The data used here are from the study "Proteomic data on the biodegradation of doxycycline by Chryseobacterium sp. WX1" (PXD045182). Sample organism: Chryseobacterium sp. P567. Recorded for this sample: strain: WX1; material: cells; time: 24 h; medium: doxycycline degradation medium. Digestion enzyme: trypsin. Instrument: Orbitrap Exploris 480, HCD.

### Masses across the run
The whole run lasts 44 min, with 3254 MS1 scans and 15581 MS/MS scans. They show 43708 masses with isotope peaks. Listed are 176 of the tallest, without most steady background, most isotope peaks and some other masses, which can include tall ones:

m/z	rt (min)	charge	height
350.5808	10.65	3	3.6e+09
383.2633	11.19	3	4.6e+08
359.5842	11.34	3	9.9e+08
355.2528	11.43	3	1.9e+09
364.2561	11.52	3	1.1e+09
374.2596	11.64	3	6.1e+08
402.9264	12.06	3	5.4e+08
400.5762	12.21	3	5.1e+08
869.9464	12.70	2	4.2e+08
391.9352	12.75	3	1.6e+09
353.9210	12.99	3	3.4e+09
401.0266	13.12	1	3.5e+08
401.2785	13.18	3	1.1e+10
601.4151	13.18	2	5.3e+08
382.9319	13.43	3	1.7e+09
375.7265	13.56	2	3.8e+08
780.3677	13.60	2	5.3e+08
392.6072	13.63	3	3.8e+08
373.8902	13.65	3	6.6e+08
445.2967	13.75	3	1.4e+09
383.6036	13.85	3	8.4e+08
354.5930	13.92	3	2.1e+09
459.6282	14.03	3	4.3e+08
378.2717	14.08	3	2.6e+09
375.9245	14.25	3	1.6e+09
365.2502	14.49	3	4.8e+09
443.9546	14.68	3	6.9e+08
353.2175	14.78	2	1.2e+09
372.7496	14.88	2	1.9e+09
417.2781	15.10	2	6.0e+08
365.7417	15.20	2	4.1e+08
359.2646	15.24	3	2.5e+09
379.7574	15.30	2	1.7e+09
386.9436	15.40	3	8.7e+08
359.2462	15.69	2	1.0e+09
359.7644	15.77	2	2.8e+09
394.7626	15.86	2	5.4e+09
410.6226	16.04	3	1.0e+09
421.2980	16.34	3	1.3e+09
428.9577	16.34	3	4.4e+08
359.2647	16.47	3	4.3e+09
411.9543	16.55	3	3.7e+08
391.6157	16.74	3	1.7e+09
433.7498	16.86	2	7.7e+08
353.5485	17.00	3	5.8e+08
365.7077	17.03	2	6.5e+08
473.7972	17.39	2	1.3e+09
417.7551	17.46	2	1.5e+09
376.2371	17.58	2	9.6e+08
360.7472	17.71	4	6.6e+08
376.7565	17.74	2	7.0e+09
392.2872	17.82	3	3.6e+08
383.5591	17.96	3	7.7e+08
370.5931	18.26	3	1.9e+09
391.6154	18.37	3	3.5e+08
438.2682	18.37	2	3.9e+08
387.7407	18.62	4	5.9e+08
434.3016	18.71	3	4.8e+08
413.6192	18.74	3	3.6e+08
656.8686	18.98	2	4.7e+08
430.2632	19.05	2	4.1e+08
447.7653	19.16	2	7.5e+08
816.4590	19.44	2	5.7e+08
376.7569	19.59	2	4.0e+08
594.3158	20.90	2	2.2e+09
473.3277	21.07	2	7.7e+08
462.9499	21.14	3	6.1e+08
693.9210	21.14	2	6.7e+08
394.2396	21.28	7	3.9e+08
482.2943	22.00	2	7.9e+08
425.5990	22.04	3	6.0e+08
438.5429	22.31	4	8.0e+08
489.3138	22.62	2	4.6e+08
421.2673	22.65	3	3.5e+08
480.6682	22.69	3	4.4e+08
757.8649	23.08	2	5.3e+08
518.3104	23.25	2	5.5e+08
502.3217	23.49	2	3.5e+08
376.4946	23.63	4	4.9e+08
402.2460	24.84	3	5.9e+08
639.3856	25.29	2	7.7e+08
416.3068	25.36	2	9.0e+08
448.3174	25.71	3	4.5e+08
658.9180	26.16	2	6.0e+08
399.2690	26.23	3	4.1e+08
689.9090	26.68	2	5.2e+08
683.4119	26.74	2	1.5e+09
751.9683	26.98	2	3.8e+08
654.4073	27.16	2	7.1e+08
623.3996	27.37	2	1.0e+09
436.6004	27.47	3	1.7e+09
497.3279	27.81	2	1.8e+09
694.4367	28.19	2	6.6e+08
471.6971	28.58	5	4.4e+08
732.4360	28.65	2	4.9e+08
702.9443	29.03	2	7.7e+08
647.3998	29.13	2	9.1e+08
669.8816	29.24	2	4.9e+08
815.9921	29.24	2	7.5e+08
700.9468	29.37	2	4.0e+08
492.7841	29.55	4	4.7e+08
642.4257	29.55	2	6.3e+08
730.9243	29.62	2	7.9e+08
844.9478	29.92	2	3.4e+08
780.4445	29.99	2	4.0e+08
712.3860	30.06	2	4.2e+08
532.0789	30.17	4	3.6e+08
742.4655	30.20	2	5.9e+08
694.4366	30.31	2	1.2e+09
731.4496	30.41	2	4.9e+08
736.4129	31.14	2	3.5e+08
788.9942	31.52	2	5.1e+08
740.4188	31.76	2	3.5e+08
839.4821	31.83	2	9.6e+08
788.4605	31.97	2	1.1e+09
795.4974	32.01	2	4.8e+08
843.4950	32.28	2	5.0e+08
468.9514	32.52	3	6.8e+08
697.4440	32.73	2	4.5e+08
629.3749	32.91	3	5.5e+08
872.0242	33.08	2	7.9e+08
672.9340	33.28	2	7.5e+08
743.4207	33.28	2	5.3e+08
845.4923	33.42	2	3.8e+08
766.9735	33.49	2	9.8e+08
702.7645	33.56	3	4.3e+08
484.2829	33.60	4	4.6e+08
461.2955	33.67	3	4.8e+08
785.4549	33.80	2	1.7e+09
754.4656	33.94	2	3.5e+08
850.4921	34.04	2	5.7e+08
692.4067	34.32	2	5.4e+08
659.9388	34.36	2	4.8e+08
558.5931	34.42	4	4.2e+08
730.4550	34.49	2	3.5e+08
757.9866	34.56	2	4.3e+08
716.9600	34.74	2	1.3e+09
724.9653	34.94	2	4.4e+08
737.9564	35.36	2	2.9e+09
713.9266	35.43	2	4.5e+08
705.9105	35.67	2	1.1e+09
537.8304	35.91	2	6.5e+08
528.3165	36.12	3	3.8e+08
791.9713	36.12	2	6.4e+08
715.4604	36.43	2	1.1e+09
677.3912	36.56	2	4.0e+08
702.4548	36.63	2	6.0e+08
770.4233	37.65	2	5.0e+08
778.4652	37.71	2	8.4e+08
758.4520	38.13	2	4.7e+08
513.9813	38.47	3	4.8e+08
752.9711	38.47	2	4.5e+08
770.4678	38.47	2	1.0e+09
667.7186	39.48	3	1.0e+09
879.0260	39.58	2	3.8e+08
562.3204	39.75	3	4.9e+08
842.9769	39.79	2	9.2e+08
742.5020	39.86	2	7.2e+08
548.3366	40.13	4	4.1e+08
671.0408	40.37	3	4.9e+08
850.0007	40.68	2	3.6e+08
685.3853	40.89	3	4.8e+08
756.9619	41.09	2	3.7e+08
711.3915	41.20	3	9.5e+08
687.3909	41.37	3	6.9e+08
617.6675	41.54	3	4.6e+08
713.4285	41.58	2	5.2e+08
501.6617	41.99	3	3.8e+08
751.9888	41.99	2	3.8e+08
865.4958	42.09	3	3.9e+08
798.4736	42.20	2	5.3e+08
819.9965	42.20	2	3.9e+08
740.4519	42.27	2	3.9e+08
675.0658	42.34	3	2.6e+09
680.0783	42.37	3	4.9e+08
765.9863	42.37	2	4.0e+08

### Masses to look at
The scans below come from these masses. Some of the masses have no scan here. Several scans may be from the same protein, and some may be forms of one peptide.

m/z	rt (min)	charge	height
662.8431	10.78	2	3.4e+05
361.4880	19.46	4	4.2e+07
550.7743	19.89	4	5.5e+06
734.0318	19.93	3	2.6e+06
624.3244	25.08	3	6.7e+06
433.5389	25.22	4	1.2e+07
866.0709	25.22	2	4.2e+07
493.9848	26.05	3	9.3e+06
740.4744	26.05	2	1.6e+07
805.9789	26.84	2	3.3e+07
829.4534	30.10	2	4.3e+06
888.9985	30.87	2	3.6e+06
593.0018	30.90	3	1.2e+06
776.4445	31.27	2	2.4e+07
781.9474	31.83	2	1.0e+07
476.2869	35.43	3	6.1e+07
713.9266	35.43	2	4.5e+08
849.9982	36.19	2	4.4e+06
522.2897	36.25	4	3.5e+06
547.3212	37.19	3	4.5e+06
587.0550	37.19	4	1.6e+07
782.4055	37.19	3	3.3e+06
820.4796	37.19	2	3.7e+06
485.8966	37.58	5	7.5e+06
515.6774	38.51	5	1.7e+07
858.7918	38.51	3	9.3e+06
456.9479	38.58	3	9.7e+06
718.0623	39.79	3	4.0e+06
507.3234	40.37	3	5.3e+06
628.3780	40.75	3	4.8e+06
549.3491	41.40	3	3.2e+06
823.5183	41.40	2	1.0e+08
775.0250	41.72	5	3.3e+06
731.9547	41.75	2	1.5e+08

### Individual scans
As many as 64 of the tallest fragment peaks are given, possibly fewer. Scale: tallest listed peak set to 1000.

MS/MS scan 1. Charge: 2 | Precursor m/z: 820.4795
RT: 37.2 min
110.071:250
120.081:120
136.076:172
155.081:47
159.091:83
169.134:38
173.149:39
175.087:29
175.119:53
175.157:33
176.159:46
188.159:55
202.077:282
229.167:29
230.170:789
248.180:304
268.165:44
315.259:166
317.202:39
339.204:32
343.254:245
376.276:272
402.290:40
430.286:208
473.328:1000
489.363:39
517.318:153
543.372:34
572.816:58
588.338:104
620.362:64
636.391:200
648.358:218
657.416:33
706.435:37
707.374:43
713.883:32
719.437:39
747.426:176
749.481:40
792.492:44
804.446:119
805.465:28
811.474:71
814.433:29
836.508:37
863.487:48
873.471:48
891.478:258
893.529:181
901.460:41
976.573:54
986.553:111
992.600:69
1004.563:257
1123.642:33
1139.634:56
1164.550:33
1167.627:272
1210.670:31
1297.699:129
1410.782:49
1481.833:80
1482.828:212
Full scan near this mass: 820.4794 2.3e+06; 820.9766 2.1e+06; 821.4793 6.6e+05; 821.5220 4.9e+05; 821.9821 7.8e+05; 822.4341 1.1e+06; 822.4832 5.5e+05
Interpreted peaks: 376.276 -> y1; 473.328 -> y2; 636.391 -> y3; 749.481 -> y4; 836.508 -> y5; 893.529 -> y6; 992.600 -> y7; 1123.642 -> y8; 1210.670 -> y9; 1297.699 -> y10; 343.254 -> b1; 430.286 -> b2; 517.318 -> b3; 648.358 -> b4; 747.426 -> b5; 804.446 -> b6; 891.478 -> b7; 1004.563 -> b8; 1167.627 -> b9; 873.471 -> b7-H2O; 986.553 -> b8-H2O; 315.259 -> a1; 402.290 -> a2; 620.362 -> a4; 719.437 -> a5; 863.487 -> a7; 976.573 -> a8; 1139.634 -> a9; 811.474 -> p-H2O^2; 136.076 -> imm Y; 230.170 -> whole tag
Peptide: (tmt)-ISSMVGSLYPK(tmt)
How sure: very strong
Source protein: MFS transporter (EU348_14865, A0A411DPW0, Chryseobacterium indologenes)

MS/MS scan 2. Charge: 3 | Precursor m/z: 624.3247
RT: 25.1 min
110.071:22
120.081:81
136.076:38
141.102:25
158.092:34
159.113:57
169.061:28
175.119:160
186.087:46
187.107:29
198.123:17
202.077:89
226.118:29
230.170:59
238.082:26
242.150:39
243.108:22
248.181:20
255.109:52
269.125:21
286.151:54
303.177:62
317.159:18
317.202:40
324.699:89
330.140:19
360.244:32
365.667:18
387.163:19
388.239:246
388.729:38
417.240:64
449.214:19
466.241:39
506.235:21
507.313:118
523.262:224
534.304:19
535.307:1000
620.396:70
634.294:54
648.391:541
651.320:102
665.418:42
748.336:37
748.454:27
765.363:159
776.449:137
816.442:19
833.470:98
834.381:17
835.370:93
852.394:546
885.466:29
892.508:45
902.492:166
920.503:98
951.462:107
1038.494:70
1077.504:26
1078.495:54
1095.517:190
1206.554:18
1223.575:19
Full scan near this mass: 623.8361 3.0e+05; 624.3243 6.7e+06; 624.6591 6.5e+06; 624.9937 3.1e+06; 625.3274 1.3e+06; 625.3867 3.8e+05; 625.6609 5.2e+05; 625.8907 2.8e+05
Interpreted peaks: 175.119 -> y1; 303.177 -> y2; 466.241 -> y3; 523.262 -> y4; 651.320 -> y5; 765.363 -> y6; 852.394 -> y7; 951.462 -> y8; 1038.494 -> y9; 1095.517 -> y10; 1223.575 -> y11; 317.202 -> b1; 388.239 -> b2; 535.307 -> b3; 648.391 -> b4; 776.449 -> b5; 833.470 -> b6; 920.503 -> b7; 158.092 -> y1-NH3; 286.151 -> y2-NH3; 449.214 -> y3-NH3; 506.235 -> y4-NH3; 634.294 -> y5-NH3; 748.336 -> y6-NH3; 834.381 -> y7-H2O; 835.370 -> y7-NH3; 1077.504 -> y10-H2O; 1078.495 -> y10-NH3; 1206.554 -> y11-NH3; 816.442 -> b6-NH3; 902.492 -> b7-H2O; 360.244 -> a2; 507.313 -> a3; 620.396 -> a4; 748.454 -> a5; 892.508 -> a7; 159.113 -> SV-CO internal; 186.087 -> QG internal; 187.107 -> SV internal; 242.150 -> LQ internal; 243.108 -> NQ internal; 330.140 -> SNQ internal; 387.163 -> SNQG internal; 120.081 -> imm F; 136.076 -> imm Y; 230.170 -> whole tag
Peptide: (tmt)-SAFLQGSVSNQGYQR
How sure: very strong
Source protein: TonB-dependent receptor (EG352_16380, A0AAD0YY40, Chryseobacterium indologenes)

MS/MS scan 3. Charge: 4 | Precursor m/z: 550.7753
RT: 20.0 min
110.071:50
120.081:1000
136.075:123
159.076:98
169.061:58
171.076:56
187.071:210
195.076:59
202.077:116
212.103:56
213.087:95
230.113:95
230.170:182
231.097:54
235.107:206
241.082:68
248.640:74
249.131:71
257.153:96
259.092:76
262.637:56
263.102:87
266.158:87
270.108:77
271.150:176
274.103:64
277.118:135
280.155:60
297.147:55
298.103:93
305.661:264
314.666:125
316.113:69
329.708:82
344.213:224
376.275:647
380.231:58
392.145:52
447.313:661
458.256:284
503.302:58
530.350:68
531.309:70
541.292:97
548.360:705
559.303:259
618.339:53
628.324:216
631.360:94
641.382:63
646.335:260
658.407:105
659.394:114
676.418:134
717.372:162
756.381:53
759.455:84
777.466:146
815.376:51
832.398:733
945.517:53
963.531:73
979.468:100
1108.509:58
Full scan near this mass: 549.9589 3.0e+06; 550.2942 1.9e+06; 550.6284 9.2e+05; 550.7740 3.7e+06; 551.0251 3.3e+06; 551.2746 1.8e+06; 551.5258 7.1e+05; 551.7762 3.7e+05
Interpreted peaks: 376.275 -> y1; 447.313 -> y2; 548.360 -> y3; 676.418 -> y4; 777.466 -> y5; 963.531 -> y7; 344.213 -> b1; 458.256 -> b2; 559.303 -> b3; 646.335 -> b4; 717.372 -> b5; 832.398 -> b6; 979.468 -> b7; 1108.509 -> b8; 530.350 -> y3-H2O; 658.407 -> y4-H2O; 659.394 -> y4-NH3; 329.708 -> y4-H2O^2; 759.455 -> y5-H2O; 380.231 -> y5-H2O^2; 945.517 -> y7-H2O; 541.292 -> b3-H2O; 628.324 -> b4-H2O; 815.376 -> b6-NH3; 531.309 -> a3; 618.339 -> a4; 159.076 -> SA internal; 187.071 -> AD internal; 212.103 -> TQ-H2O internal; 213.087 -> ET-H2O internal; 230.113 -> TQ internal; 231.097 -> ET internal; 235.107 -> DF-CO internal; 241.082 -> EE-H2O internal; 259.092 -> EE internal; 263.102 -> DF internal; 274.103 -> SAD internal; 277.118 -> FE internal; 298.103 -> EEG-H2O internal; 316.113 -> EEG internal; 392.145 -> DFE internal; 120.081 -> imm F; 230.170 -> whole tag
Peptide: (tmt)-NNTSADFEEGETQTAK(tmt)
How sure: very strong
Source protein: MFS transporter (EU348_14865, A0A411DPW0, Chryseobacterium indologenes)

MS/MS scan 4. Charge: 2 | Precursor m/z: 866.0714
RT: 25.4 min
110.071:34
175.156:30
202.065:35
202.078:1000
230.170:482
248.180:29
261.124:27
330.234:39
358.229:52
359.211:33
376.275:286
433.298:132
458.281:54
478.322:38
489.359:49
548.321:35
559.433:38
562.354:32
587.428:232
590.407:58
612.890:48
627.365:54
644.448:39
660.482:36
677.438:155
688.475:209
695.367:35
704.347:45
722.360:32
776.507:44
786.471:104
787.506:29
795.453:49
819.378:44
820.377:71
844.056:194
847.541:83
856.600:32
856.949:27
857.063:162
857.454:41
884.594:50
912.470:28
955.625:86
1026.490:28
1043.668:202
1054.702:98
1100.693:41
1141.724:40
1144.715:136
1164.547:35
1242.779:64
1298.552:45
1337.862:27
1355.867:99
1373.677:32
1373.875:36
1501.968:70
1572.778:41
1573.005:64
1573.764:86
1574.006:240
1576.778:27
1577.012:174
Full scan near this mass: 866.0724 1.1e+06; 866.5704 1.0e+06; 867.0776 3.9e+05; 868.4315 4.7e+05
Interpreted peaks: 376.275 -> y1; 489.359 -> y2; 590.407 -> y3; 677.438 -> y4; 776.507 -> y5; 847.541 -> y6; 1043.668 -> y8; 1144.715 -> y9; 587.428 -> b1; 688.475 -> b2; 884.594 -> b4; 955.625 -> b5; 478.322 -> b5^2; 1054.702 -> b6; 1141.724 -> b7; 1242.779 -> b8; 1355.867 -> b9; 612.890 -> b8-H2O^2; 1337.862 -> b9-H2O; 559.433 -> a1; 660.482 -> a2; 856.600 -> a4; 857.063 -> p-H2O^2; 230.170 -> whole tag
Peptide: (tmt)-K(tmt)TPVAVSTIK(tmt)
How sure: very strong
Source protein: TonB-dependent receptor (EG352_16380, A0AAD0YY40, Chryseobacterium indologenes)

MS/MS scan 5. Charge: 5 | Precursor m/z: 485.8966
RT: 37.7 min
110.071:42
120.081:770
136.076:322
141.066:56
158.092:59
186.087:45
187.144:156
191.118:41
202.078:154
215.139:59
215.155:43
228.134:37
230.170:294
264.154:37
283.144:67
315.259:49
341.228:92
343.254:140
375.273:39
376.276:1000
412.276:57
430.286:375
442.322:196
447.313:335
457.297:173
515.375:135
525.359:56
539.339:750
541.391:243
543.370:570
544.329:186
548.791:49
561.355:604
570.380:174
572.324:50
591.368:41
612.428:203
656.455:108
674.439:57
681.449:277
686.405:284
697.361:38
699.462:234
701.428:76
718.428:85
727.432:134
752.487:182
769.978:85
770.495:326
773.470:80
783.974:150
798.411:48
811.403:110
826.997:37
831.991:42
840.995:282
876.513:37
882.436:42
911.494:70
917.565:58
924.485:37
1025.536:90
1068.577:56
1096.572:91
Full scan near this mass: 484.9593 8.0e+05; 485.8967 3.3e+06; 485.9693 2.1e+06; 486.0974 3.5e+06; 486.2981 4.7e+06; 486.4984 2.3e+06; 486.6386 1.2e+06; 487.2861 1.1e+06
Interpreted peaks: 376.276 -> y1; 447.313 -> y2; 561.355 -> y3; 674.439 -> y4; 343.254 -> b1; 430.286 -> b2; 543.370 -> b3; 656.455 -> b4; 727.432 -> b11^2; 783.974 -> b12^2; 840.995 -> b13^2; 876.513 -> b14^2; 544.329 -> y3-NH3; 412.276 -> b2-H2O; 525.359 -> b3-H2O; 718.428 -> b11-H2O^2; 831.991 -> b13-H2O^2; 315.259 -> a1; 515.375 -> a3; 158.092 -> NA-CO internal; 186.087 -> NA internal; 187.144 -> IT-CO internal; 215.139 -> IT internal; 228.134 -> IN internal; 230.170 -> whole tag
Peptide: (tmt)-LSIITINRPESLNALNAK(tmt)
How sure: weak
Also possible: (tmt)-ISIITINRPESLNALNAK(tmt) (weak)
Source protein: Enoyl-CoA hydratase (EU348_13070, A0A411DNW8, Chryseobacterium indologenes)

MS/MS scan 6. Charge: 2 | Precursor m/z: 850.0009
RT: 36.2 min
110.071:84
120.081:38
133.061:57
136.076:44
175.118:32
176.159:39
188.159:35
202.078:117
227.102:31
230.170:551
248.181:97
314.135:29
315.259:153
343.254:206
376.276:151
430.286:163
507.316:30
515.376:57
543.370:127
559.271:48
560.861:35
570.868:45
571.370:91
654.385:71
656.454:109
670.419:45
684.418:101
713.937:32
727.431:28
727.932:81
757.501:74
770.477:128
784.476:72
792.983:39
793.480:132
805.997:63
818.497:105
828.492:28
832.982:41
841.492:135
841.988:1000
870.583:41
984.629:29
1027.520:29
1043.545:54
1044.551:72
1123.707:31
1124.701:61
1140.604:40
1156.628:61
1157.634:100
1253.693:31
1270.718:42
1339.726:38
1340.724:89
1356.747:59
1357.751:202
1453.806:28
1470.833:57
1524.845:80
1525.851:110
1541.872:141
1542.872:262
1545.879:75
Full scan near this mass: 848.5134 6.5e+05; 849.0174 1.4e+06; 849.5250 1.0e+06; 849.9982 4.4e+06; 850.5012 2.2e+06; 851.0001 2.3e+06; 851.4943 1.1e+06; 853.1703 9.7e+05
Interpreted peaks: 133.061 -> y1; 559.271 -> y5; 1043.545 -> y9; 1156.628 -> y10; 1356.747 -> y12; 343.254 -> b1; 430.286 -> b2; 543.370 -> b3; 656.454 -> b4; 757.501 -> b5; 870.583 -> b6; 984.629 -> b7; 570.868 -> b8^2; 727.431 -> b11^2; 1339.726 -> y12-NH3; 1123.707 -> b8-NH3; 315.259 -> a1; 515.376 -> a3; 841.492 -> p-NH3^2; 314.135 -> PES internal; 230.170 -> whole tag
Peptide: (tmt)-LSIITINRPESLN
How sure: weak
Also possible: (tmt)-ISIITINRPESLN (weak)
Source protein: Enoyl-CoA hydratase (EU348_13070, A0A411DNW8, Chryseobacterium indologenes)

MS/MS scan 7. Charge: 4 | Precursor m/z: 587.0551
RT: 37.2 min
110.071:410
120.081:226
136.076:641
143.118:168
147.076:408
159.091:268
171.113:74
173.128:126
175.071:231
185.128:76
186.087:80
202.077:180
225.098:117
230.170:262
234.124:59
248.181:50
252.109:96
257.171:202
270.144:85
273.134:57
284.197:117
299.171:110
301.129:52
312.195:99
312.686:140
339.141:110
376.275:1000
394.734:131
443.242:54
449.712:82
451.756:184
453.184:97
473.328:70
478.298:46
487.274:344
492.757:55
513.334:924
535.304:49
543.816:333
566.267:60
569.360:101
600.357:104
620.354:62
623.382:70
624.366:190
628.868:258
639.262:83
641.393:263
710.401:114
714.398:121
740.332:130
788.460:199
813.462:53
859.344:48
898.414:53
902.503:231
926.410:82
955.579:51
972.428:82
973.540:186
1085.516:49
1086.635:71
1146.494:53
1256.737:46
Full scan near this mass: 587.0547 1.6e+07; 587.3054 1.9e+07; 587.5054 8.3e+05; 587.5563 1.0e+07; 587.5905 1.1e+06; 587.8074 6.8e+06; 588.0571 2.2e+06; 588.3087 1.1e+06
Interpreted peaks: 376.275 -> y1; 513.334 -> y2; 257.171 -> y2^2; 641.393 -> y3; 788.460 -> y4; 394.734 -> y4^2; 902.503 -> y5; 451.756 -> y5^2; 973.540 -> y6; 487.274 -> y6^2; 543.816 -> y7^2; 600.357 -> y8^2; 1256.737 -> y9; 628.868 -> y9^2; 710.401 -> y10^2; 175.071 -> b2; 740.332 -> b7; 926.410 -> b8; 1146.494 -> b10; 623.382 -> y3-H2O; 624.366 -> y3-NH3; 312.686 -> y3-NH3^2; 443.242 -> y5-NH3^2; 535.304 -> y7-NH3^2; 620.354 -> y9-NH3^2; 270.144 -> b3-H2O; 147.076 -> a2; 898.414 -> a8; 143.118 -> GI-CO internal; 171.113 -> GI internal; 185.128 -> LA internal; 186.087 -> AN internal; 225.098 -> SH internal; 252.109 -> HN internal; 273.134 -> NW-CO internal; 284.197 -> GIL internal; 299.171 -> LAN internal; 301.129 -> NW internal; 339.141 -> NSH internal; 453.184 -> NSHN internal; 110.071 -> imm H; 120.081 -> imm F; 136.076 -> imm Y; 159.091 -> imm W; 230.170 -> whole tag
Peptide: SSINSHNWYGILANFQHK(tmt)
How sure: very strong
Source protein: TonB-dependent receptor (EG352_16380, A0AAD0YY40, Chryseobacterium indologenes)

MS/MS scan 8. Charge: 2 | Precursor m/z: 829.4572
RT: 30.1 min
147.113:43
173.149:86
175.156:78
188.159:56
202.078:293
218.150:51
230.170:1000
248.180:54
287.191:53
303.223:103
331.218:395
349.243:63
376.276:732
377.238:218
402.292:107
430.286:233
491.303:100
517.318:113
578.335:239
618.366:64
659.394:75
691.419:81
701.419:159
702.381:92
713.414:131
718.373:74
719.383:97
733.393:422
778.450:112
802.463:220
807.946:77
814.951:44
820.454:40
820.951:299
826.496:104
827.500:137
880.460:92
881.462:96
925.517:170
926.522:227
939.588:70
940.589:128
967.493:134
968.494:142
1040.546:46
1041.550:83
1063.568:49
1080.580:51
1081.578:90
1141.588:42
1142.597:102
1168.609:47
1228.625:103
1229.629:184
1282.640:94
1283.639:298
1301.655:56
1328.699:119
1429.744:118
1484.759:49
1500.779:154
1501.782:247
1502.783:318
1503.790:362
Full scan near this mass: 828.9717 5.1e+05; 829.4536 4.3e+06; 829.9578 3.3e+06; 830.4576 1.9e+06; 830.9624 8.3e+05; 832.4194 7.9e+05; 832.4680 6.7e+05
Interpreted peaks: 376.276 -> y1; 491.303 -> y2; 578.335 -> y3; 691.419 -> y4; 778.450 -> y5; 925.517 -> y6; 1040.546 -> y7; 1141.588 -> y8; 1228.625 -> y9; 331.218 -> b1; 430.286 -> b2; 517.318 -> b3; 618.366 -> b4; 733.393 -> b5; 880.460 -> b6; 967.493 -> b7; 1080.580 -> b8; 1282.640 -> b10; 303.223 -> a1; 402.292 -> a2; 820.454 -> p-H2O^2; 230.170 -> whole tag; 881.462 -> b6+i; 968.494 -> b7+i
Peptide: (tmt)-TVSTDFSISDK(tmt)
How sure: very strong
Source protein: Carbamoyl phosphate synthase large chain (carB, A0A411DKQ7, Chryseobacterium indologenes)

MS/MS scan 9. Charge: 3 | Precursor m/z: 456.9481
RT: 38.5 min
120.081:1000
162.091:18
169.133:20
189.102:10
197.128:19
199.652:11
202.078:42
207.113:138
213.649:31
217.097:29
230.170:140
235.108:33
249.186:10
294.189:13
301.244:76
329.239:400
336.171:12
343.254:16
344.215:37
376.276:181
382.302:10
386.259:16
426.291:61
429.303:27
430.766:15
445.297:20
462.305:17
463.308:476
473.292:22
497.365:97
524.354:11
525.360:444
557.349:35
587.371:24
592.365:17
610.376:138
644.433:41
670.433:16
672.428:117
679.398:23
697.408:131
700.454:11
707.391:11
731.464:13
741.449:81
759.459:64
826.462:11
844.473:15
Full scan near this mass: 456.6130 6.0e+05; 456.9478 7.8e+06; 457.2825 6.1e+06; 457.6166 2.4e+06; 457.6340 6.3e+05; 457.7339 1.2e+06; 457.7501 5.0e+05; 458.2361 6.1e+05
Interpreted peaks: 376.276 -> y1; 463.308 -> y2; 610.376 -> y3; 697.408 -> y4; 844.473 -> y5; 329.239 -> b1; 426.291 -> b2; 525.360 -> b3; 672.428 -> b4; 759.459 -> b5; 445.297 -> y2-H2O; 592.365 -> y3-H2O; 679.398 -> y4-H2O; 826.462 -> y5-H2O; 741.449 -> b5-H2O; 301.244 -> a1; 497.365 -> a3; 644.433 -> a4; 731.464 -> a5; 169.133 -> PV-CO internal; 197.128 -> PV internal; 207.113 -> FS-CO internal; 217.097 -> FS-H2O internal; 235.108 -> FS internal; 120.081 -> imm F; 230.170 -> whole tag
Peptide: (tmt)-VPVFSFSK(tmt)
How sure: very strong
Source protein: Carbamoyl phosphate synthase large chain (carB, A0A411DKQ7, Chryseobacterium indologenes)

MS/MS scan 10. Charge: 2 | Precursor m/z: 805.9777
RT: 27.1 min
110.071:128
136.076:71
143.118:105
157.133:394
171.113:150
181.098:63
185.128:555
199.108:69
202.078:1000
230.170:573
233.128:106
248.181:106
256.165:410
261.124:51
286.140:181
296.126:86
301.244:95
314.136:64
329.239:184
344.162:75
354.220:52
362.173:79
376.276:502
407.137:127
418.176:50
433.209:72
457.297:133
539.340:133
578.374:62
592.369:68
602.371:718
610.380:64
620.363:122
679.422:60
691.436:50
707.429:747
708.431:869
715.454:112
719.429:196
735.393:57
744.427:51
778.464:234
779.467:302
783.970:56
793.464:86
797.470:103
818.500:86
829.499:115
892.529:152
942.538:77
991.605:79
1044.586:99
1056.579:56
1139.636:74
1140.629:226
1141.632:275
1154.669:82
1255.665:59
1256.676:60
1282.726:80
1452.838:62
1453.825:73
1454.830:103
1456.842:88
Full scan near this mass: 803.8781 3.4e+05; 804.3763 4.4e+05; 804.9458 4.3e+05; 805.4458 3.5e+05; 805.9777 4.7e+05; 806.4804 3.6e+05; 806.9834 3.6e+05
Interpreted peaks: 376.276 -> y1; 578.374 -> y3; 679.422 -> y4; 793.464 -> y5; 892.529 -> y6; 991.605 -> y7; 1154.669 -> y8; 1282.726 -> y9; 329.239 -> b1; 457.297 -> b2; 620.363 -> b3; 719.429 -> b4; 818.500 -> b5; 301.244 -> a1; 592.369 -> a3; 691.436 -> a4; 797.470 -> p-NH3^2; 136.076 -> imm Y; 230.170 -> whole tag
Peptide: (tmt)-VQYVVNTTTK(tmt)
How sure: very strong
Source protein: Carbamoyl phosphate synthase large chain (carB, A0A411DKQ7, Chryseobacterium indologenes)

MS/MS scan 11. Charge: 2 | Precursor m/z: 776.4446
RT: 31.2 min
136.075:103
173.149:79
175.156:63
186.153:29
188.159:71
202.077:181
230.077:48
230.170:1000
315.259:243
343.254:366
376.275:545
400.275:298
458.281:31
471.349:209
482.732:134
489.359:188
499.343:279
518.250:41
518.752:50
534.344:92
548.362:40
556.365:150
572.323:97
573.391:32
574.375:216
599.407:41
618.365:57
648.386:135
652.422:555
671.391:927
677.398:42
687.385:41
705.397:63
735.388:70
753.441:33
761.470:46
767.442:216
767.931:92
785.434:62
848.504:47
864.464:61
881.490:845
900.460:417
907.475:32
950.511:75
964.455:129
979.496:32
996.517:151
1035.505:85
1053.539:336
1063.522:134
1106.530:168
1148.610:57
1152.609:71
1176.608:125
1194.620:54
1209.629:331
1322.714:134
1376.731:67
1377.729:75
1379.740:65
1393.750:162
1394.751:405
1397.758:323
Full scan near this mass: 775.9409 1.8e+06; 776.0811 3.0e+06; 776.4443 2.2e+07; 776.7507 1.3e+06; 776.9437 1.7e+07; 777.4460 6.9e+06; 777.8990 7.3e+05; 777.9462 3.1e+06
Interpreted peaks: 376.275 -> y1; 489.359 -> y2; 652.422 -> y3; 767.442 -> y4; 881.490 -> y5; 996.517 -> y6; 1053.539 -> y7; 1152.609 -> y8; 1209.629 -> y9; 343.254 -> b1; 400.275 -> b2; 499.343 -> b3; 556.365 -> b4; 671.391 -> b5; 785.434 -> b6; 900.460 -> b7; 1063.522 -> b8; 1176.608 -> b9; 864.464 -> y5-NH3; 979.496 -> y6-NH3; 315.259 -> a1; 471.349 -> a3; 1148.610 -> a9; 767.931 -> p-NH3^2; 230.077 -> N(deam)N internal; 136.075 -> imm Y; 230.170 -> whole tag
Peptide: (tmt)-LGVGN(deam)NDYLK(tmt)
How sure: very strong
Source protein: TonB-dependent receptor (EG352_16380, A0AAD0YY40, Chryseobacterium indologenes)

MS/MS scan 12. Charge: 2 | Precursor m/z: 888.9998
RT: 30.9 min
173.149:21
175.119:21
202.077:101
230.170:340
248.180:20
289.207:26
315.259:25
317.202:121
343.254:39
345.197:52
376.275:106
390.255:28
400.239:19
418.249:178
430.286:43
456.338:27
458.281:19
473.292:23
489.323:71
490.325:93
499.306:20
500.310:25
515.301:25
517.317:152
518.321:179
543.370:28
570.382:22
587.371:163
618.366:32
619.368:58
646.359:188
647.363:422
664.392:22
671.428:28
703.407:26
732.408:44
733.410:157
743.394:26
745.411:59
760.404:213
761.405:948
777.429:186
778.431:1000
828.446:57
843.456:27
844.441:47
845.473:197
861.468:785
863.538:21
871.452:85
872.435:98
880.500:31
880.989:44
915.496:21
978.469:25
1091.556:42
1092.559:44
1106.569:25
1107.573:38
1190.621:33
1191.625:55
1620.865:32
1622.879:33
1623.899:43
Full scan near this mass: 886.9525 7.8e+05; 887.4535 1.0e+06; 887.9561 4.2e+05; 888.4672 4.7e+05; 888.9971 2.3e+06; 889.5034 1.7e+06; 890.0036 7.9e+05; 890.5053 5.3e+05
Interpreted peaks: 376.275 -> y1; 587.371 -> y3; 345.197 -> b1; 458.281 -> b2; 515.301 -> b3; 978.469 -> b7; 1091.556 -> b8; 1190.621 -> b9; 473.292 -> y2-NH3; 317.202 -> a1; 430.286 -> a2; 230.170 -> whole tag; 1092.559 -> b8+i
Peptide: (tmt)-DLGYENGLVPNK(tmt)
How sure: strong
Source protein: Carbamoyl phosphate synthase large chain (carB, A0A411DKQ7, Chryseobacterium indologenes)

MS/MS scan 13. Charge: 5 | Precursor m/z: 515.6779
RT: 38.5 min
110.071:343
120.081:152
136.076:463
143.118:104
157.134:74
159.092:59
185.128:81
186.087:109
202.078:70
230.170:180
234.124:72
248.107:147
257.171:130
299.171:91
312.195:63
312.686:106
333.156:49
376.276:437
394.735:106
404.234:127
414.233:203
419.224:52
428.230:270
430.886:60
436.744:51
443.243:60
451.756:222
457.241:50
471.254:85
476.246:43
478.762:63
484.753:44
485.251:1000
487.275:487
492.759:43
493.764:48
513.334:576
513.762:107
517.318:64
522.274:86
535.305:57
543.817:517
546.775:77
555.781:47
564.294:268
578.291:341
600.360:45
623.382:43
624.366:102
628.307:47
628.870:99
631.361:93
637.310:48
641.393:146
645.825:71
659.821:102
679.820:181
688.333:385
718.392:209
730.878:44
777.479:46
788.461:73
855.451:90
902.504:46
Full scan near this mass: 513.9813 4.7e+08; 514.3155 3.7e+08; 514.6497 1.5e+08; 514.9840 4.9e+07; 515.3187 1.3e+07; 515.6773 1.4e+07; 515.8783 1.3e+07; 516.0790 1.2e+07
Compared with scan 7, the neutral mass is about 229.16 Da heavier. The peaks in common include that scan's y4, y4^2, y5, y5^2, y6^2, y7^2, y8^2 and y9^2. Shifted by that mass: that scan's b2 to 404.234.
Interpreted peaks: 376.276 -> y1; 513.334 -> y2; 257.171 -> y2^2; 641.393 -> y3; 788.461 -> y4; 394.735 -> y4^2; 902.504 -> y5; 451.756 -> y5^2; 487.275 -> y6^2; 543.817 -> y7^2; 600.360 -> y8^2; 628.870 -> y9^2; 404.234 -> b2; 517.318 -> b3; 631.361 -> b4; 718.392 -> b5; 855.451 -> b6; 428.230 -> b6^2; 485.251 -> b7^2; 578.291 -> b8^2; 659.821 -> b9^2; 688.333 -> b10^2; 623.382 -> y3-H2O; 624.366 -> y3-NH3; 312.686 -> y3-NH3^2; 443.243 -> y5-NH3^2; 478.762 -> y6-NH3^2; 535.305 -> y7-NH3^2; 419.224 -> b6-H2O^2; 476.246 -> b7-H2O^2; 679.820 -> b10-NH3^2; 157.134 -> LA-CO internal; 185.128 -> LA internal; 186.087 -> AN internal; 299.171 -> LAN internal; 333.156 -> ANF internal; 110.071 -> imm H; 120.081 -> imm F; 136.076 -> imm Y; 159.092 -> imm W; 230.170 -> whole tag
Peptide: (tmt)-SSINSHNWYGILANFQHK(tmt)
How sure: very strong
Source protein: TonB-dependent receptor (EG352_16380, A0AAD0YY40, Chryseobacterium indologenes)

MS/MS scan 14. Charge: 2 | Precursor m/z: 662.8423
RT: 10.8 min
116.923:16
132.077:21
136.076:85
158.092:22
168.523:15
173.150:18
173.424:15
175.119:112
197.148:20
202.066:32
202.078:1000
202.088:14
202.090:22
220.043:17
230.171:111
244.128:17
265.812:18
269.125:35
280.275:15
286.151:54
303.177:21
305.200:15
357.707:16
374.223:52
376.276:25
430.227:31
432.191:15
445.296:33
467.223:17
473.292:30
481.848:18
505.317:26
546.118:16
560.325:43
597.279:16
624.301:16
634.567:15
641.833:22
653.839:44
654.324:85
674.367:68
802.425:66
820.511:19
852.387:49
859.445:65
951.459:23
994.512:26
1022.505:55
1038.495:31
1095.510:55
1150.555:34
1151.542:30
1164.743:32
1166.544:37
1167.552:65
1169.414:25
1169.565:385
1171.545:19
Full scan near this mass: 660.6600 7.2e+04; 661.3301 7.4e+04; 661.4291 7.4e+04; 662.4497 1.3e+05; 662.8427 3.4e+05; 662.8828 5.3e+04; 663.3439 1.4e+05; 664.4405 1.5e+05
Relative to scan 2, this peptide measures about 546.28 Da lighter. Shared peaks include scan 2's y1, y2, y7, y8 and y9. Shifted by that mass: scan 2's b7 to 374.223 (b2 here).
Interpreted peaks: 175.119 -> y1; 303.177 -> y2; 852.387 -> y7; 951.459 -> y8; 1038.495 -> y9; 374.223 -> b2; 473.292 -> b3; 560.325 -> b4; 674.367 -> b5; 802.425 -> b6; 859.445 -> b7; 1022.505 -> b8; 1150.555 -> b9; 158.092 -> y1-NH3; 286.151 -> y2-NH3; 467.223 -> y8-H2O^2; 445.296 -> a3; 994.512 -> a8; 653.839 -> p-H2O^2; 654.324 -> p-NH3^2; 136.076 -> imm Y; 230.171 -> whole tag
Peptide: (tmt)-GSVSNQGYQR
How sure: very strong
Source protein: TonB-dependent receptor (EG352_16380, A0AAD0YY40, Chryseobacterium indologenes)

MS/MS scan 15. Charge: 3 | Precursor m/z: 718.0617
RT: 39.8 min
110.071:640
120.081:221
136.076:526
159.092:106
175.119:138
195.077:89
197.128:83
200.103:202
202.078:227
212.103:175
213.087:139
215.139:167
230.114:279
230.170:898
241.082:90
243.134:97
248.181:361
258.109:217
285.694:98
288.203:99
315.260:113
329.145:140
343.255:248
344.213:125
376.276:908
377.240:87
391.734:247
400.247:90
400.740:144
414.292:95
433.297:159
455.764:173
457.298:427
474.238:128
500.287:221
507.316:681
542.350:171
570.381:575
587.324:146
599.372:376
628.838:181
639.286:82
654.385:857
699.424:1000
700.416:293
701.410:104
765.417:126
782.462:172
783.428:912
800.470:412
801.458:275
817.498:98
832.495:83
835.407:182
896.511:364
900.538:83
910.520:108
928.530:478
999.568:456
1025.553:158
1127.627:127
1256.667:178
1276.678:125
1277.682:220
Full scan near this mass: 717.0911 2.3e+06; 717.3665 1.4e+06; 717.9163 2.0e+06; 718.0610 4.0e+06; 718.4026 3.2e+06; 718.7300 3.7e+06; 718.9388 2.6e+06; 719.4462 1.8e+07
Interpreted peaks: 376.276 -> y1; 507.316 -> y2; 654.385 -> y3; 783.428 -> y4; 896.511 -> y5; 1025.553 -> y6; 344.213 -> b1; 457.298 -> b2; 570.381 -> b3; 699.424 -> b4; 800.470 -> b5; 928.530 -> b6; 999.568 -> b7; 1127.627 -> b8; 1256.667 -> b9; 765.417 -> y4-H2O; 782.462 -> b5-H2O; 910.520 -> b6-H2O; 900.538 -> a6; 200.103 -> QA internal; 212.103 -> TQ-H2O internal; 215.139 -> LE-CO internal; 230.114 -> TQ internal; 243.134 -> LE internal; 258.109 -> QE internal; 329.145 -> AQE internal; 120.081 -> imm F; 230.170 -> whole tag
Peptide: (tmt)-NILETQAQEIEFMK(tmt)
How sure: very strong
Source protein: DUF305 domain-containing protein (SAMN05421785_11259, A0A1N7QJT8, Chryseobacterium gambrini)

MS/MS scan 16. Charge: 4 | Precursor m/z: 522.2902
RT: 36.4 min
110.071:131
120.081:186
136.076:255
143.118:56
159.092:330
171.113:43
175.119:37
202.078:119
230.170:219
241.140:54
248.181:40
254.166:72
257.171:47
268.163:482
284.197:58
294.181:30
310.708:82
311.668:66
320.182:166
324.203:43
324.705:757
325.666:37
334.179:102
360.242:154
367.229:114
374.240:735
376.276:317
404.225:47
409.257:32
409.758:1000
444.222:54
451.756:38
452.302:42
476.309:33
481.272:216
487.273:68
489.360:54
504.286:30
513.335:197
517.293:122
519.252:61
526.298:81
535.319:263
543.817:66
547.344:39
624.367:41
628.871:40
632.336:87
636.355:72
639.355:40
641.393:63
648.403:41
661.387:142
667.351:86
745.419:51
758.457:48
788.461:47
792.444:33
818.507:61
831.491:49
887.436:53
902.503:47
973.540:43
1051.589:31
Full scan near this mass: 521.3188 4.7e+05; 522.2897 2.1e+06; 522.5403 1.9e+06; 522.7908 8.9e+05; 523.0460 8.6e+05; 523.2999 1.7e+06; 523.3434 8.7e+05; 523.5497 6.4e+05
Against scan 7, the neutral mass is about 259.06 Da lighter. The peaks in common include that scan's y3, y4, y5, y5^2, y6, y6^2, y7^2 and y9^2. Moved by the same mass: that scan's b7 to 481.272 (b2 here), b8 to 667.351 (b3 here), b10 to 887.436 (b5 here).
Interpreted peaks: 376.276 -> y1; 513.335 -> y2; 257.171 -> y2^2; 641.393 -> y3; 788.461 -> y4; 902.503 -> y5; 451.756 -> y5^2; 973.540 -> y6; 487.273 -> y6^2; 543.817 -> y7^2; 628.871 -> y9^2; 367.229 -> b1; 481.272 -> b2; 241.140 -> b2^2; 667.351 -> b3; 334.179 -> b3^2; 887.436 -> b5; 444.222 -> b5^2; 624.367 -> y3-NH3; 325.666 -> b3-NH3^2; 639.355 -> a3; 284.197 -> GIL internal; 110.071 -> imm H; 120.081 -> imm F; 136.076 -> imm Y; 159.092 -> imm W; 230.170 -> whole tag
Peptide: (tmt)-HNWYGILANFQHK(tmt)
How sure: very strong
Source protein: TonB-dependent receptor (EG352_16380, A0AAD0YY40, Chryseobacterium indologenes)

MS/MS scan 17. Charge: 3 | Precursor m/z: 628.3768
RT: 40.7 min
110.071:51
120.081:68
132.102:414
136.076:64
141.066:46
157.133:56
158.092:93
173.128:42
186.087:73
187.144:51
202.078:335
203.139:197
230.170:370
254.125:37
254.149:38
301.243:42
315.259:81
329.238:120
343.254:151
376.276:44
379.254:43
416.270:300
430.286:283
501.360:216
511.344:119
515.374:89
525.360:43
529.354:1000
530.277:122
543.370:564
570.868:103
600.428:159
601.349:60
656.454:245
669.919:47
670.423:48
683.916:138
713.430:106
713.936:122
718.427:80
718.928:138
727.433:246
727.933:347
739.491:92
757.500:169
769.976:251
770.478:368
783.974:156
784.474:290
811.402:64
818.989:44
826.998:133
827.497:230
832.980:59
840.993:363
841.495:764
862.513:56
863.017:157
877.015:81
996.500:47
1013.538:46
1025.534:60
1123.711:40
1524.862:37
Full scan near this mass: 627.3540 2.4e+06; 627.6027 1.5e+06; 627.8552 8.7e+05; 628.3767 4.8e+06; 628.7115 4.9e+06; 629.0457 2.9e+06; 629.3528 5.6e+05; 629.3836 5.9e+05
Interpreted peaks: 132.102 -> y1; 203.139 -> y2; 1013.538 -> y9; 343.254 -> b1; 430.286 -> b2; 543.370 -> b3; 656.454 -> b4; 757.500 -> b5; 570.868 -> b8^2; 683.916 -> b10^2; 727.433 -> b11^2; 783.974 -> b12^2; 840.993 -> b13^2; 525.360 -> b3-H2O; 739.491 -> b5-H2O; 1123.711 -> b8-NH3; 718.427 -> b11-H2O^2; 315.259 -> a1; 515.374 -> a3; 230.170 -> whole tag; 718.928 -> b11-H2O^2+i; 727.933 -> b11^2+i; 784.474 -> b12^2+i
Peptide: (tmt)-LSIITINRPESLNAL
How sure: weak
Also possible: (tmt)-ISIITINRPESLNAL (weak)
Source protein: Enoyl-CoA hydratase (EU348_13070, A0A411DNW8, Chryseobacterium indologenes)

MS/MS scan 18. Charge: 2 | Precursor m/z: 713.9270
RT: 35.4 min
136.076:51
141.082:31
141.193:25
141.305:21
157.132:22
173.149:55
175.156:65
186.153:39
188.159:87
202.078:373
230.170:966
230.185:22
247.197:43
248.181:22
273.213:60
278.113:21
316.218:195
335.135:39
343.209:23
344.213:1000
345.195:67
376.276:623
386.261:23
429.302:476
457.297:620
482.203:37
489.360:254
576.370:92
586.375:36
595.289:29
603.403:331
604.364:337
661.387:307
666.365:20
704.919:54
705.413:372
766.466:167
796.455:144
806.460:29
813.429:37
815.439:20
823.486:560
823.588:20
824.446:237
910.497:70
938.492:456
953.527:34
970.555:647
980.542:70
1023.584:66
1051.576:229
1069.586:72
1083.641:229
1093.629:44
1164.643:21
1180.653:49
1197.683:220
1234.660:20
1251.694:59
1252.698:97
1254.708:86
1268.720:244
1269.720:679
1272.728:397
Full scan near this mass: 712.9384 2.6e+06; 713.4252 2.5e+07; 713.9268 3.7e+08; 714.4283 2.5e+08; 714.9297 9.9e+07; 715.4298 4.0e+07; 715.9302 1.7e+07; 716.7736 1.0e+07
Interpreted peaks: 376.276 -> y1; 489.360 -> y2; 603.403 -> y3; 766.466 -> y4; 823.486 -> y5; 970.555 -> y6; 1083.641 -> y7; 344.213 -> b1; 457.297 -> b2; 604.364 -> b3; 661.387 -> b4; 824.446 -> b5; 938.492 -> b6; 1051.576 -> b7; 586.375 -> y3-NH3; 806.460 -> y5-NH3; 953.527 -> y6-NH3; 316.218 -> a1; 429.302 -> a2; 576.370 -> a3; 796.455 -> a5; 910.497 -> a6; 1023.584 -> a7; 704.919 -> p-H2O^2; 705.413 -> p-NH3^2; 278.113 -> YN internal; 335.135 -> GYN internal; 482.203 -> FGYN internal; 136.076 -> imm Y; 230.170 -> whole tag
Peptide: (tmt)-NLFGYNIK(tmt)
How sure: very strong
Source protein: TonB-dependent receptor (EG352_16380, A0AAD0YY40, Chryseobacterium indologenes)

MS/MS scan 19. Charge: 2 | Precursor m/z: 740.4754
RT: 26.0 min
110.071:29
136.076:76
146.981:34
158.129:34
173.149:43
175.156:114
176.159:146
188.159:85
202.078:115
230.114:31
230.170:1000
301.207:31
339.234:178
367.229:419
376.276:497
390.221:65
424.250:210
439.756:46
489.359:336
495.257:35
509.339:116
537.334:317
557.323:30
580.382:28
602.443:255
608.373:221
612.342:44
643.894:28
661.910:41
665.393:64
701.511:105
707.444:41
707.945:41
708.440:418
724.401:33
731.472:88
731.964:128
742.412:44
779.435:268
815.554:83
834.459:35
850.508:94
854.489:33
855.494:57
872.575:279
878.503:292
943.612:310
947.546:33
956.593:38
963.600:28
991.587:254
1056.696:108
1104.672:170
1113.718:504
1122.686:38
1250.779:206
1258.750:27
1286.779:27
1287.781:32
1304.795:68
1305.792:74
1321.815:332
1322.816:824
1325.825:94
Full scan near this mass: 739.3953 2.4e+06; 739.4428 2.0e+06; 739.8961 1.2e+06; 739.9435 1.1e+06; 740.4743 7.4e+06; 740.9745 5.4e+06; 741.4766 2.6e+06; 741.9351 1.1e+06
Interpreted peaks: 376.276 -> y1; 489.359 -> y2; 602.443 -> y3; 701.511 -> y4; 815.554 -> y5; 872.575 -> y6; 943.612 -> y7; 1056.696 -> y8; 1113.718 -> y9; 367.229 -> b1; 424.250 -> b2; 537.334 -> b3; 608.373 -> b4; 665.393 -> b5; 779.435 -> b6; 390.221 -> b6^2; 878.503 -> b7; 439.756 -> b7^2; 991.587 -> b8; 1104.672 -> b9; 339.234 -> a1; 509.339 -> a3; 850.508 -> a7; 731.472 -> p-H2O^2; 731.964 -> p-NH3^2; 110.071 -> imm H; 230.170 -> whole tag
Peptide: (tmt)-HGLAGNVILK(tmt)
How sure: very strong
Source protein: Ribosome maturation factor RimM (rimM, A0A411DJT9, Chryseobacterium indologenes)

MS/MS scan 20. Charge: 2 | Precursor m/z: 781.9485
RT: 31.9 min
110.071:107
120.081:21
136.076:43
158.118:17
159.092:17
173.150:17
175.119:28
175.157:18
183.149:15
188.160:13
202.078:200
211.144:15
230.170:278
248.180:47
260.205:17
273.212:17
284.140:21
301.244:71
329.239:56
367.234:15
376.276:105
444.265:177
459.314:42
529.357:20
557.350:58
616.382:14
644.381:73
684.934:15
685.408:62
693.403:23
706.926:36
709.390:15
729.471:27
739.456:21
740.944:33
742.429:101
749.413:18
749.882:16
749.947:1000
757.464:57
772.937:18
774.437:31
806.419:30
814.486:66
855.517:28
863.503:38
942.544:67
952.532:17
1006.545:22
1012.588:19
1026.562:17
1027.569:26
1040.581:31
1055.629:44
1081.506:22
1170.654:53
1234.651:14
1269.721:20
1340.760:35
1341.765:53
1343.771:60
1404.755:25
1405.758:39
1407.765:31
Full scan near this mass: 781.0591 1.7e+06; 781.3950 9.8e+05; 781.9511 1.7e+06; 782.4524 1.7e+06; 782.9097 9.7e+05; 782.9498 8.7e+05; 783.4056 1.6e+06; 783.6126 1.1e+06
Interpreted peaks: 376.276 -> y1; 749.413 -> y4; 1006.545 -> y7; 1234.651 -> y9; 329.239 -> b1; 444.265 -> b2; 557.350 -> b3; 644.381 -> b4; 757.464 -> b5; 814.486 -> b6; 1040.581 -> b8; 459.314 -> y2-CH4SO; 685.408 -> y4-CH4SO; 742.429 -> y5-CH4SO; 855.517 -> y6-CH4SO; 942.544 -> y7-CH4SO; 1055.629 -> y8-CH4SO; 1170.654 -> y9-CH4SO; 739.456 -> b5-H2O; 301.244 -> a1; 529.357 -> a3; 616.382 -> a4; 729.471 -> a5; 1012.588 -> a8; 749.947 -> p-CH4SO^2; 772.937 -> p-H2O^2; 230.170 -> whole tag
Peptide: (tmt)-VDISLGPEM(ox)K(tmt)
How sure: very strong
Source protein: Carbamoyl phosphate synthase large chain (carB, A0A411DKQ7, Chryseobacterium indologenes)

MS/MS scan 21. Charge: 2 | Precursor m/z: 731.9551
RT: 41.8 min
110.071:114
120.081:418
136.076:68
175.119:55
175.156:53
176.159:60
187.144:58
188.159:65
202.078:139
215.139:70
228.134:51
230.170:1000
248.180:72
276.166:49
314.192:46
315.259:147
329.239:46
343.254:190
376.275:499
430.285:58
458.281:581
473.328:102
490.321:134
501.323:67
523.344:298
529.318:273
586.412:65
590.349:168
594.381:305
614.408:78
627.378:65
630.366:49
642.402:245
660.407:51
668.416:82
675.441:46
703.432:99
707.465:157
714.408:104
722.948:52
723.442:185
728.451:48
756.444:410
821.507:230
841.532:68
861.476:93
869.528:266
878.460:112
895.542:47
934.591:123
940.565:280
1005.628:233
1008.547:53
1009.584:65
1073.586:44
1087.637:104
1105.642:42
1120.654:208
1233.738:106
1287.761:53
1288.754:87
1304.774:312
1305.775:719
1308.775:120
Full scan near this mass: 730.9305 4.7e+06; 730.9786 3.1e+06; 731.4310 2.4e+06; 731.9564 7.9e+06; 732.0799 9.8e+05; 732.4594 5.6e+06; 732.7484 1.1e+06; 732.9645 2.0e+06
Interpreted peaks: 376.275 -> y1; 523.344 -> y2; 594.381 -> y3; 707.465 -> y4; 821.507 -> y5; 934.591 -> y6; 1005.628 -> y7; 1120.654 -> y8; 343.254 -> b1; 458.281 -> b2; 529.318 -> b3; 642.402 -> b4; 756.444 -> b5; 869.528 -> b6; 940.565 -> b7; 1087.637 -> b8; 315.259 -> a1; 430.285 -> a2; 501.323 -> a3; 614.408 -> a4; 728.451 -> a5; 841.532 -> a6; 722.948 -> p-H2O^2; 723.442 -> p-NH3^2; 228.134 -> LN internal; 120.081 -> imm F; 230.170 -> whole tag
Peptide: (tmt)-LDALNLAFK(tmt)
How sure: moderate
Also possible: (tmt)-LDALNIAFK(tmt) (very weak)
Source protein: Ribosome maturation factor RimM (rimM, A0A411DJT9, Chryseobacterium indologenes)

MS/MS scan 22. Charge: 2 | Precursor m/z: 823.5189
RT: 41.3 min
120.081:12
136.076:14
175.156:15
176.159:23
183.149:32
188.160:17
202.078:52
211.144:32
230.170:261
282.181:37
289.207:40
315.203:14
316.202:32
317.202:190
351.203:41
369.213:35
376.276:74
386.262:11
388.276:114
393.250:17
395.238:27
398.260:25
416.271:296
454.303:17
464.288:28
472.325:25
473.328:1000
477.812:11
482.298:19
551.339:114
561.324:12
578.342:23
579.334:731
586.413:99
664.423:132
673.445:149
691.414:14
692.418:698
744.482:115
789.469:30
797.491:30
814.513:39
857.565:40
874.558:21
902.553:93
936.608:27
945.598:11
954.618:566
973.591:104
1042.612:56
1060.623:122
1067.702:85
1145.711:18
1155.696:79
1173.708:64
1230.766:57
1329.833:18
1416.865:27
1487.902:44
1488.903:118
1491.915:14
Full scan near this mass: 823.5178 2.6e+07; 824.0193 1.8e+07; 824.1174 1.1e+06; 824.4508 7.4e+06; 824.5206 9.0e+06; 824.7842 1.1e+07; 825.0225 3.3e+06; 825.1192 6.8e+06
Interpreted peaks: 376.276 -> y1; 473.328 -> y2; 586.413 -> y3; 673.445 -> y4; 744.482 -> y5; 857.565 -> y6; 954.618 -> y7; 477.812 -> y7^2; 1067.702 -> y8; 1230.766 -> y9; 1329.833 -> y10; 317.202 -> b1; 416.271 -> b2; 579.334 -> b3; 692.418 -> b4; 789.469 -> b5; 902.553 -> b6; 973.591 -> b7; 1060.623 -> b8; 1173.708 -> b9; 936.608 -> y7-H2O; 398.260 -> b2-H2O; 561.324 -> b3-H2O; 1042.612 -> b8-H2O; 1155.696 -> b9-H2O; 289.207 -> a1; 388.276 -> a2; 551.339 -> a3; 664.423 -> a4; 874.558 -> a6; 945.598 -> a7; 1145.711 -> a9; 814.513 -> p-H2O^2; 183.149 -> LP-CO internal; 211.144 -> LP internal; 282.181 -> PLA internal; 369.213 -> PLAS internal; 482.298 -> PLASL internal; 136.076 -> imm Y; 230.170 -> whole tag
Peptide: (tmt)-SVYLPLASLPK(tmt)
How sure: very strong
Source protein: Ribosome maturation factor RimM (rimM, A0A411DJT9, Chryseobacterium indologenes)

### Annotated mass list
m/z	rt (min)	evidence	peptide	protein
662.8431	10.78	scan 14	(tmt)-GSVSNQGYQR	TonB-dependent receptor (A0AAD0YY40)
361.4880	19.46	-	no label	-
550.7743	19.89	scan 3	(tmt)-NNTSADFEEGETQTAK(tmt)	MFS transporter (A0A411DPW0)
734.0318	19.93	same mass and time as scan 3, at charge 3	(tmt)-NNTSADFEEGETQTAK(tmt)	MFS transporter (A0A411DPW0)
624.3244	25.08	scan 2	(tmt)-SAFLQGSVSNQGYQR	TonB-dependent receptor (A0AAD0YY40)
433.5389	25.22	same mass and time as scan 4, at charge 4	(tmt)-K(tmt)TPVAVSTIK(tmt)	TonB-dependent receptor (A0AAD0YY40)
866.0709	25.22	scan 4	(tmt)-K(tmt)TPVAVSTIK(tmt)	TonB-dependent receptor (A0AAD0YY40)
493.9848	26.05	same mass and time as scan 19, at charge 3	(tmt)-HGLAGNVILK(tmt)	rimM
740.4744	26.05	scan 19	(tmt)-HGLAGNVILK(tmt)	rimM
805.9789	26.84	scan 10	(tmt)-VQYVVNTTTK(tmt)	carB
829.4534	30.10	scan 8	(tmt)-TVSTDFSISDK(tmt)	carB
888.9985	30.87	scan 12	(tmt)-DLGYENGLVPNK(tmt)	carB
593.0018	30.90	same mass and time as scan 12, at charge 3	(tmt)-DLGYENGLVPNK(tmt)	carB
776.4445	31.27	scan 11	(tmt)-LGVGN(deam)NDYLK(tmt)	TonB-dependent receptor (A0AAD0YY40)
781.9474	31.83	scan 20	(tmt)-VDISLGPEM(ox)K(tmt)	carB
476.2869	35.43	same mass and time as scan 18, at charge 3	(tmt)-NLFGYNIK(tmt)	TonB-dependent receptor (A0AAD0YY40)
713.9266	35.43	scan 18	(tmt)-NLFGYNIK(tmt)	TonB-dependent receptor (A0AAD0YY40)
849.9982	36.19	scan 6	(tmt)-LSIITINRPESLN (I or L uncertain)	Enoyl-CoA hydratase (A0A411DNW8)
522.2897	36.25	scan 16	(tmt)-HNWYGILANFQHK(tmt)	TonB-dependent receptor (A0AAD0YY40)
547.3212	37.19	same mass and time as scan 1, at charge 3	(tmt)-ISSMVGSLYPK(tmt)	MFS transporter (A0A411DPW0)
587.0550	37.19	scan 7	SSINSHNWYGILANFQHK(tmt)	TonB-dependent receptor (A0AAD0YY40)
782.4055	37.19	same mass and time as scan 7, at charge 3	SSINSHNWYGILANFQHK(tmt)	TonB-dependent receptor (A0AAD0YY40)
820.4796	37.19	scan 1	(tmt)-ISSMVGSLYPK(tmt)	MFS transporter (A0A411DPW0)
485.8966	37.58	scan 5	(tmt)-LSIITINRPESLNALNAK(tmt) (I or L uncertain)	Enoyl-CoA hydratase (A0A411DNW8)
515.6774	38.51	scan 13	(tmt)-SSINSHNWYGILANFQHK(tmt)	TonB-dependent receptor (A0AAD0YY40)
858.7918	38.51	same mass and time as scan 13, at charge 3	(tmt)-SSINSHNWYGILANFQHK(tmt)	TonB-dependent receptor (A0AAD0YY40)
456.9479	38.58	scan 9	(tmt)-VPVFSFSK(tmt)	carB
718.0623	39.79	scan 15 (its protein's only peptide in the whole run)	(tmt)-NILETQAQEIEFMK(tmt)	DUF305 domain-containing protein (A0A1N7QJT8) (rests on one peptide)
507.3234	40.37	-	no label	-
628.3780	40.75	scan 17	(tmt)-LSIITINRPESLNAL (I or L uncertain)	Enoyl-CoA hydratase (A0A411DNW8)
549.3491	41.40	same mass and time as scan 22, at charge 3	(tmt)-SVYLPLASLPK(tmt)	rimM
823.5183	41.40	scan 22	(tmt)-SVYLPLASLPK(tmt)	rimM
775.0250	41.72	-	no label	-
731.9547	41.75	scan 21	(tmt)-LDALNLAFK(tmt) (I or L uncertain)	rimM

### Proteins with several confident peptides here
- Scans 1 and 3: 2 peptides of MFS transporter (EU348_14865, A0A411DPW0, Chryseobacterium indologenes). These scans cover residues 144-154 and 241-256 of its 584 residues.
- Scans 2, 4, 7, 11, 13, 14, 16 and 18: 7 peptides of TonB-dependent receptor (EG352_16380, A0AAD0YY40, Chryseobacterium indologenes). These scans cover residues 54-63, 179-188, 407-424, 520-534 and 559-566 of its 891 residues.
- Scans 5, 6 and 17: 3 peptides of Enoyl-CoA hydratase (EU348_13070, A0A411DNW8, Chryseobacterium indologenes). These scans cover residues 14-31 of its 255 residues.
- Scans 8, 9, 10, 12 and 20: 5 peptides of Carbamoyl phosphate synthase large chain (carB, A0A411DKQ7, Chryseobacterium indologenes). These scans cover residues 598-608, 868-879, 886-893, 897-906 and 1004-1013 of its 1059 residues.
- Scans 19, 21 and 22: 3 peptides of Ribosome maturation factor RimM (rimM, A0A411DJT9, Chryseobacterium indologenes). These scans cover residues 16-25, 61-69 and 83-93 of its 180 residues.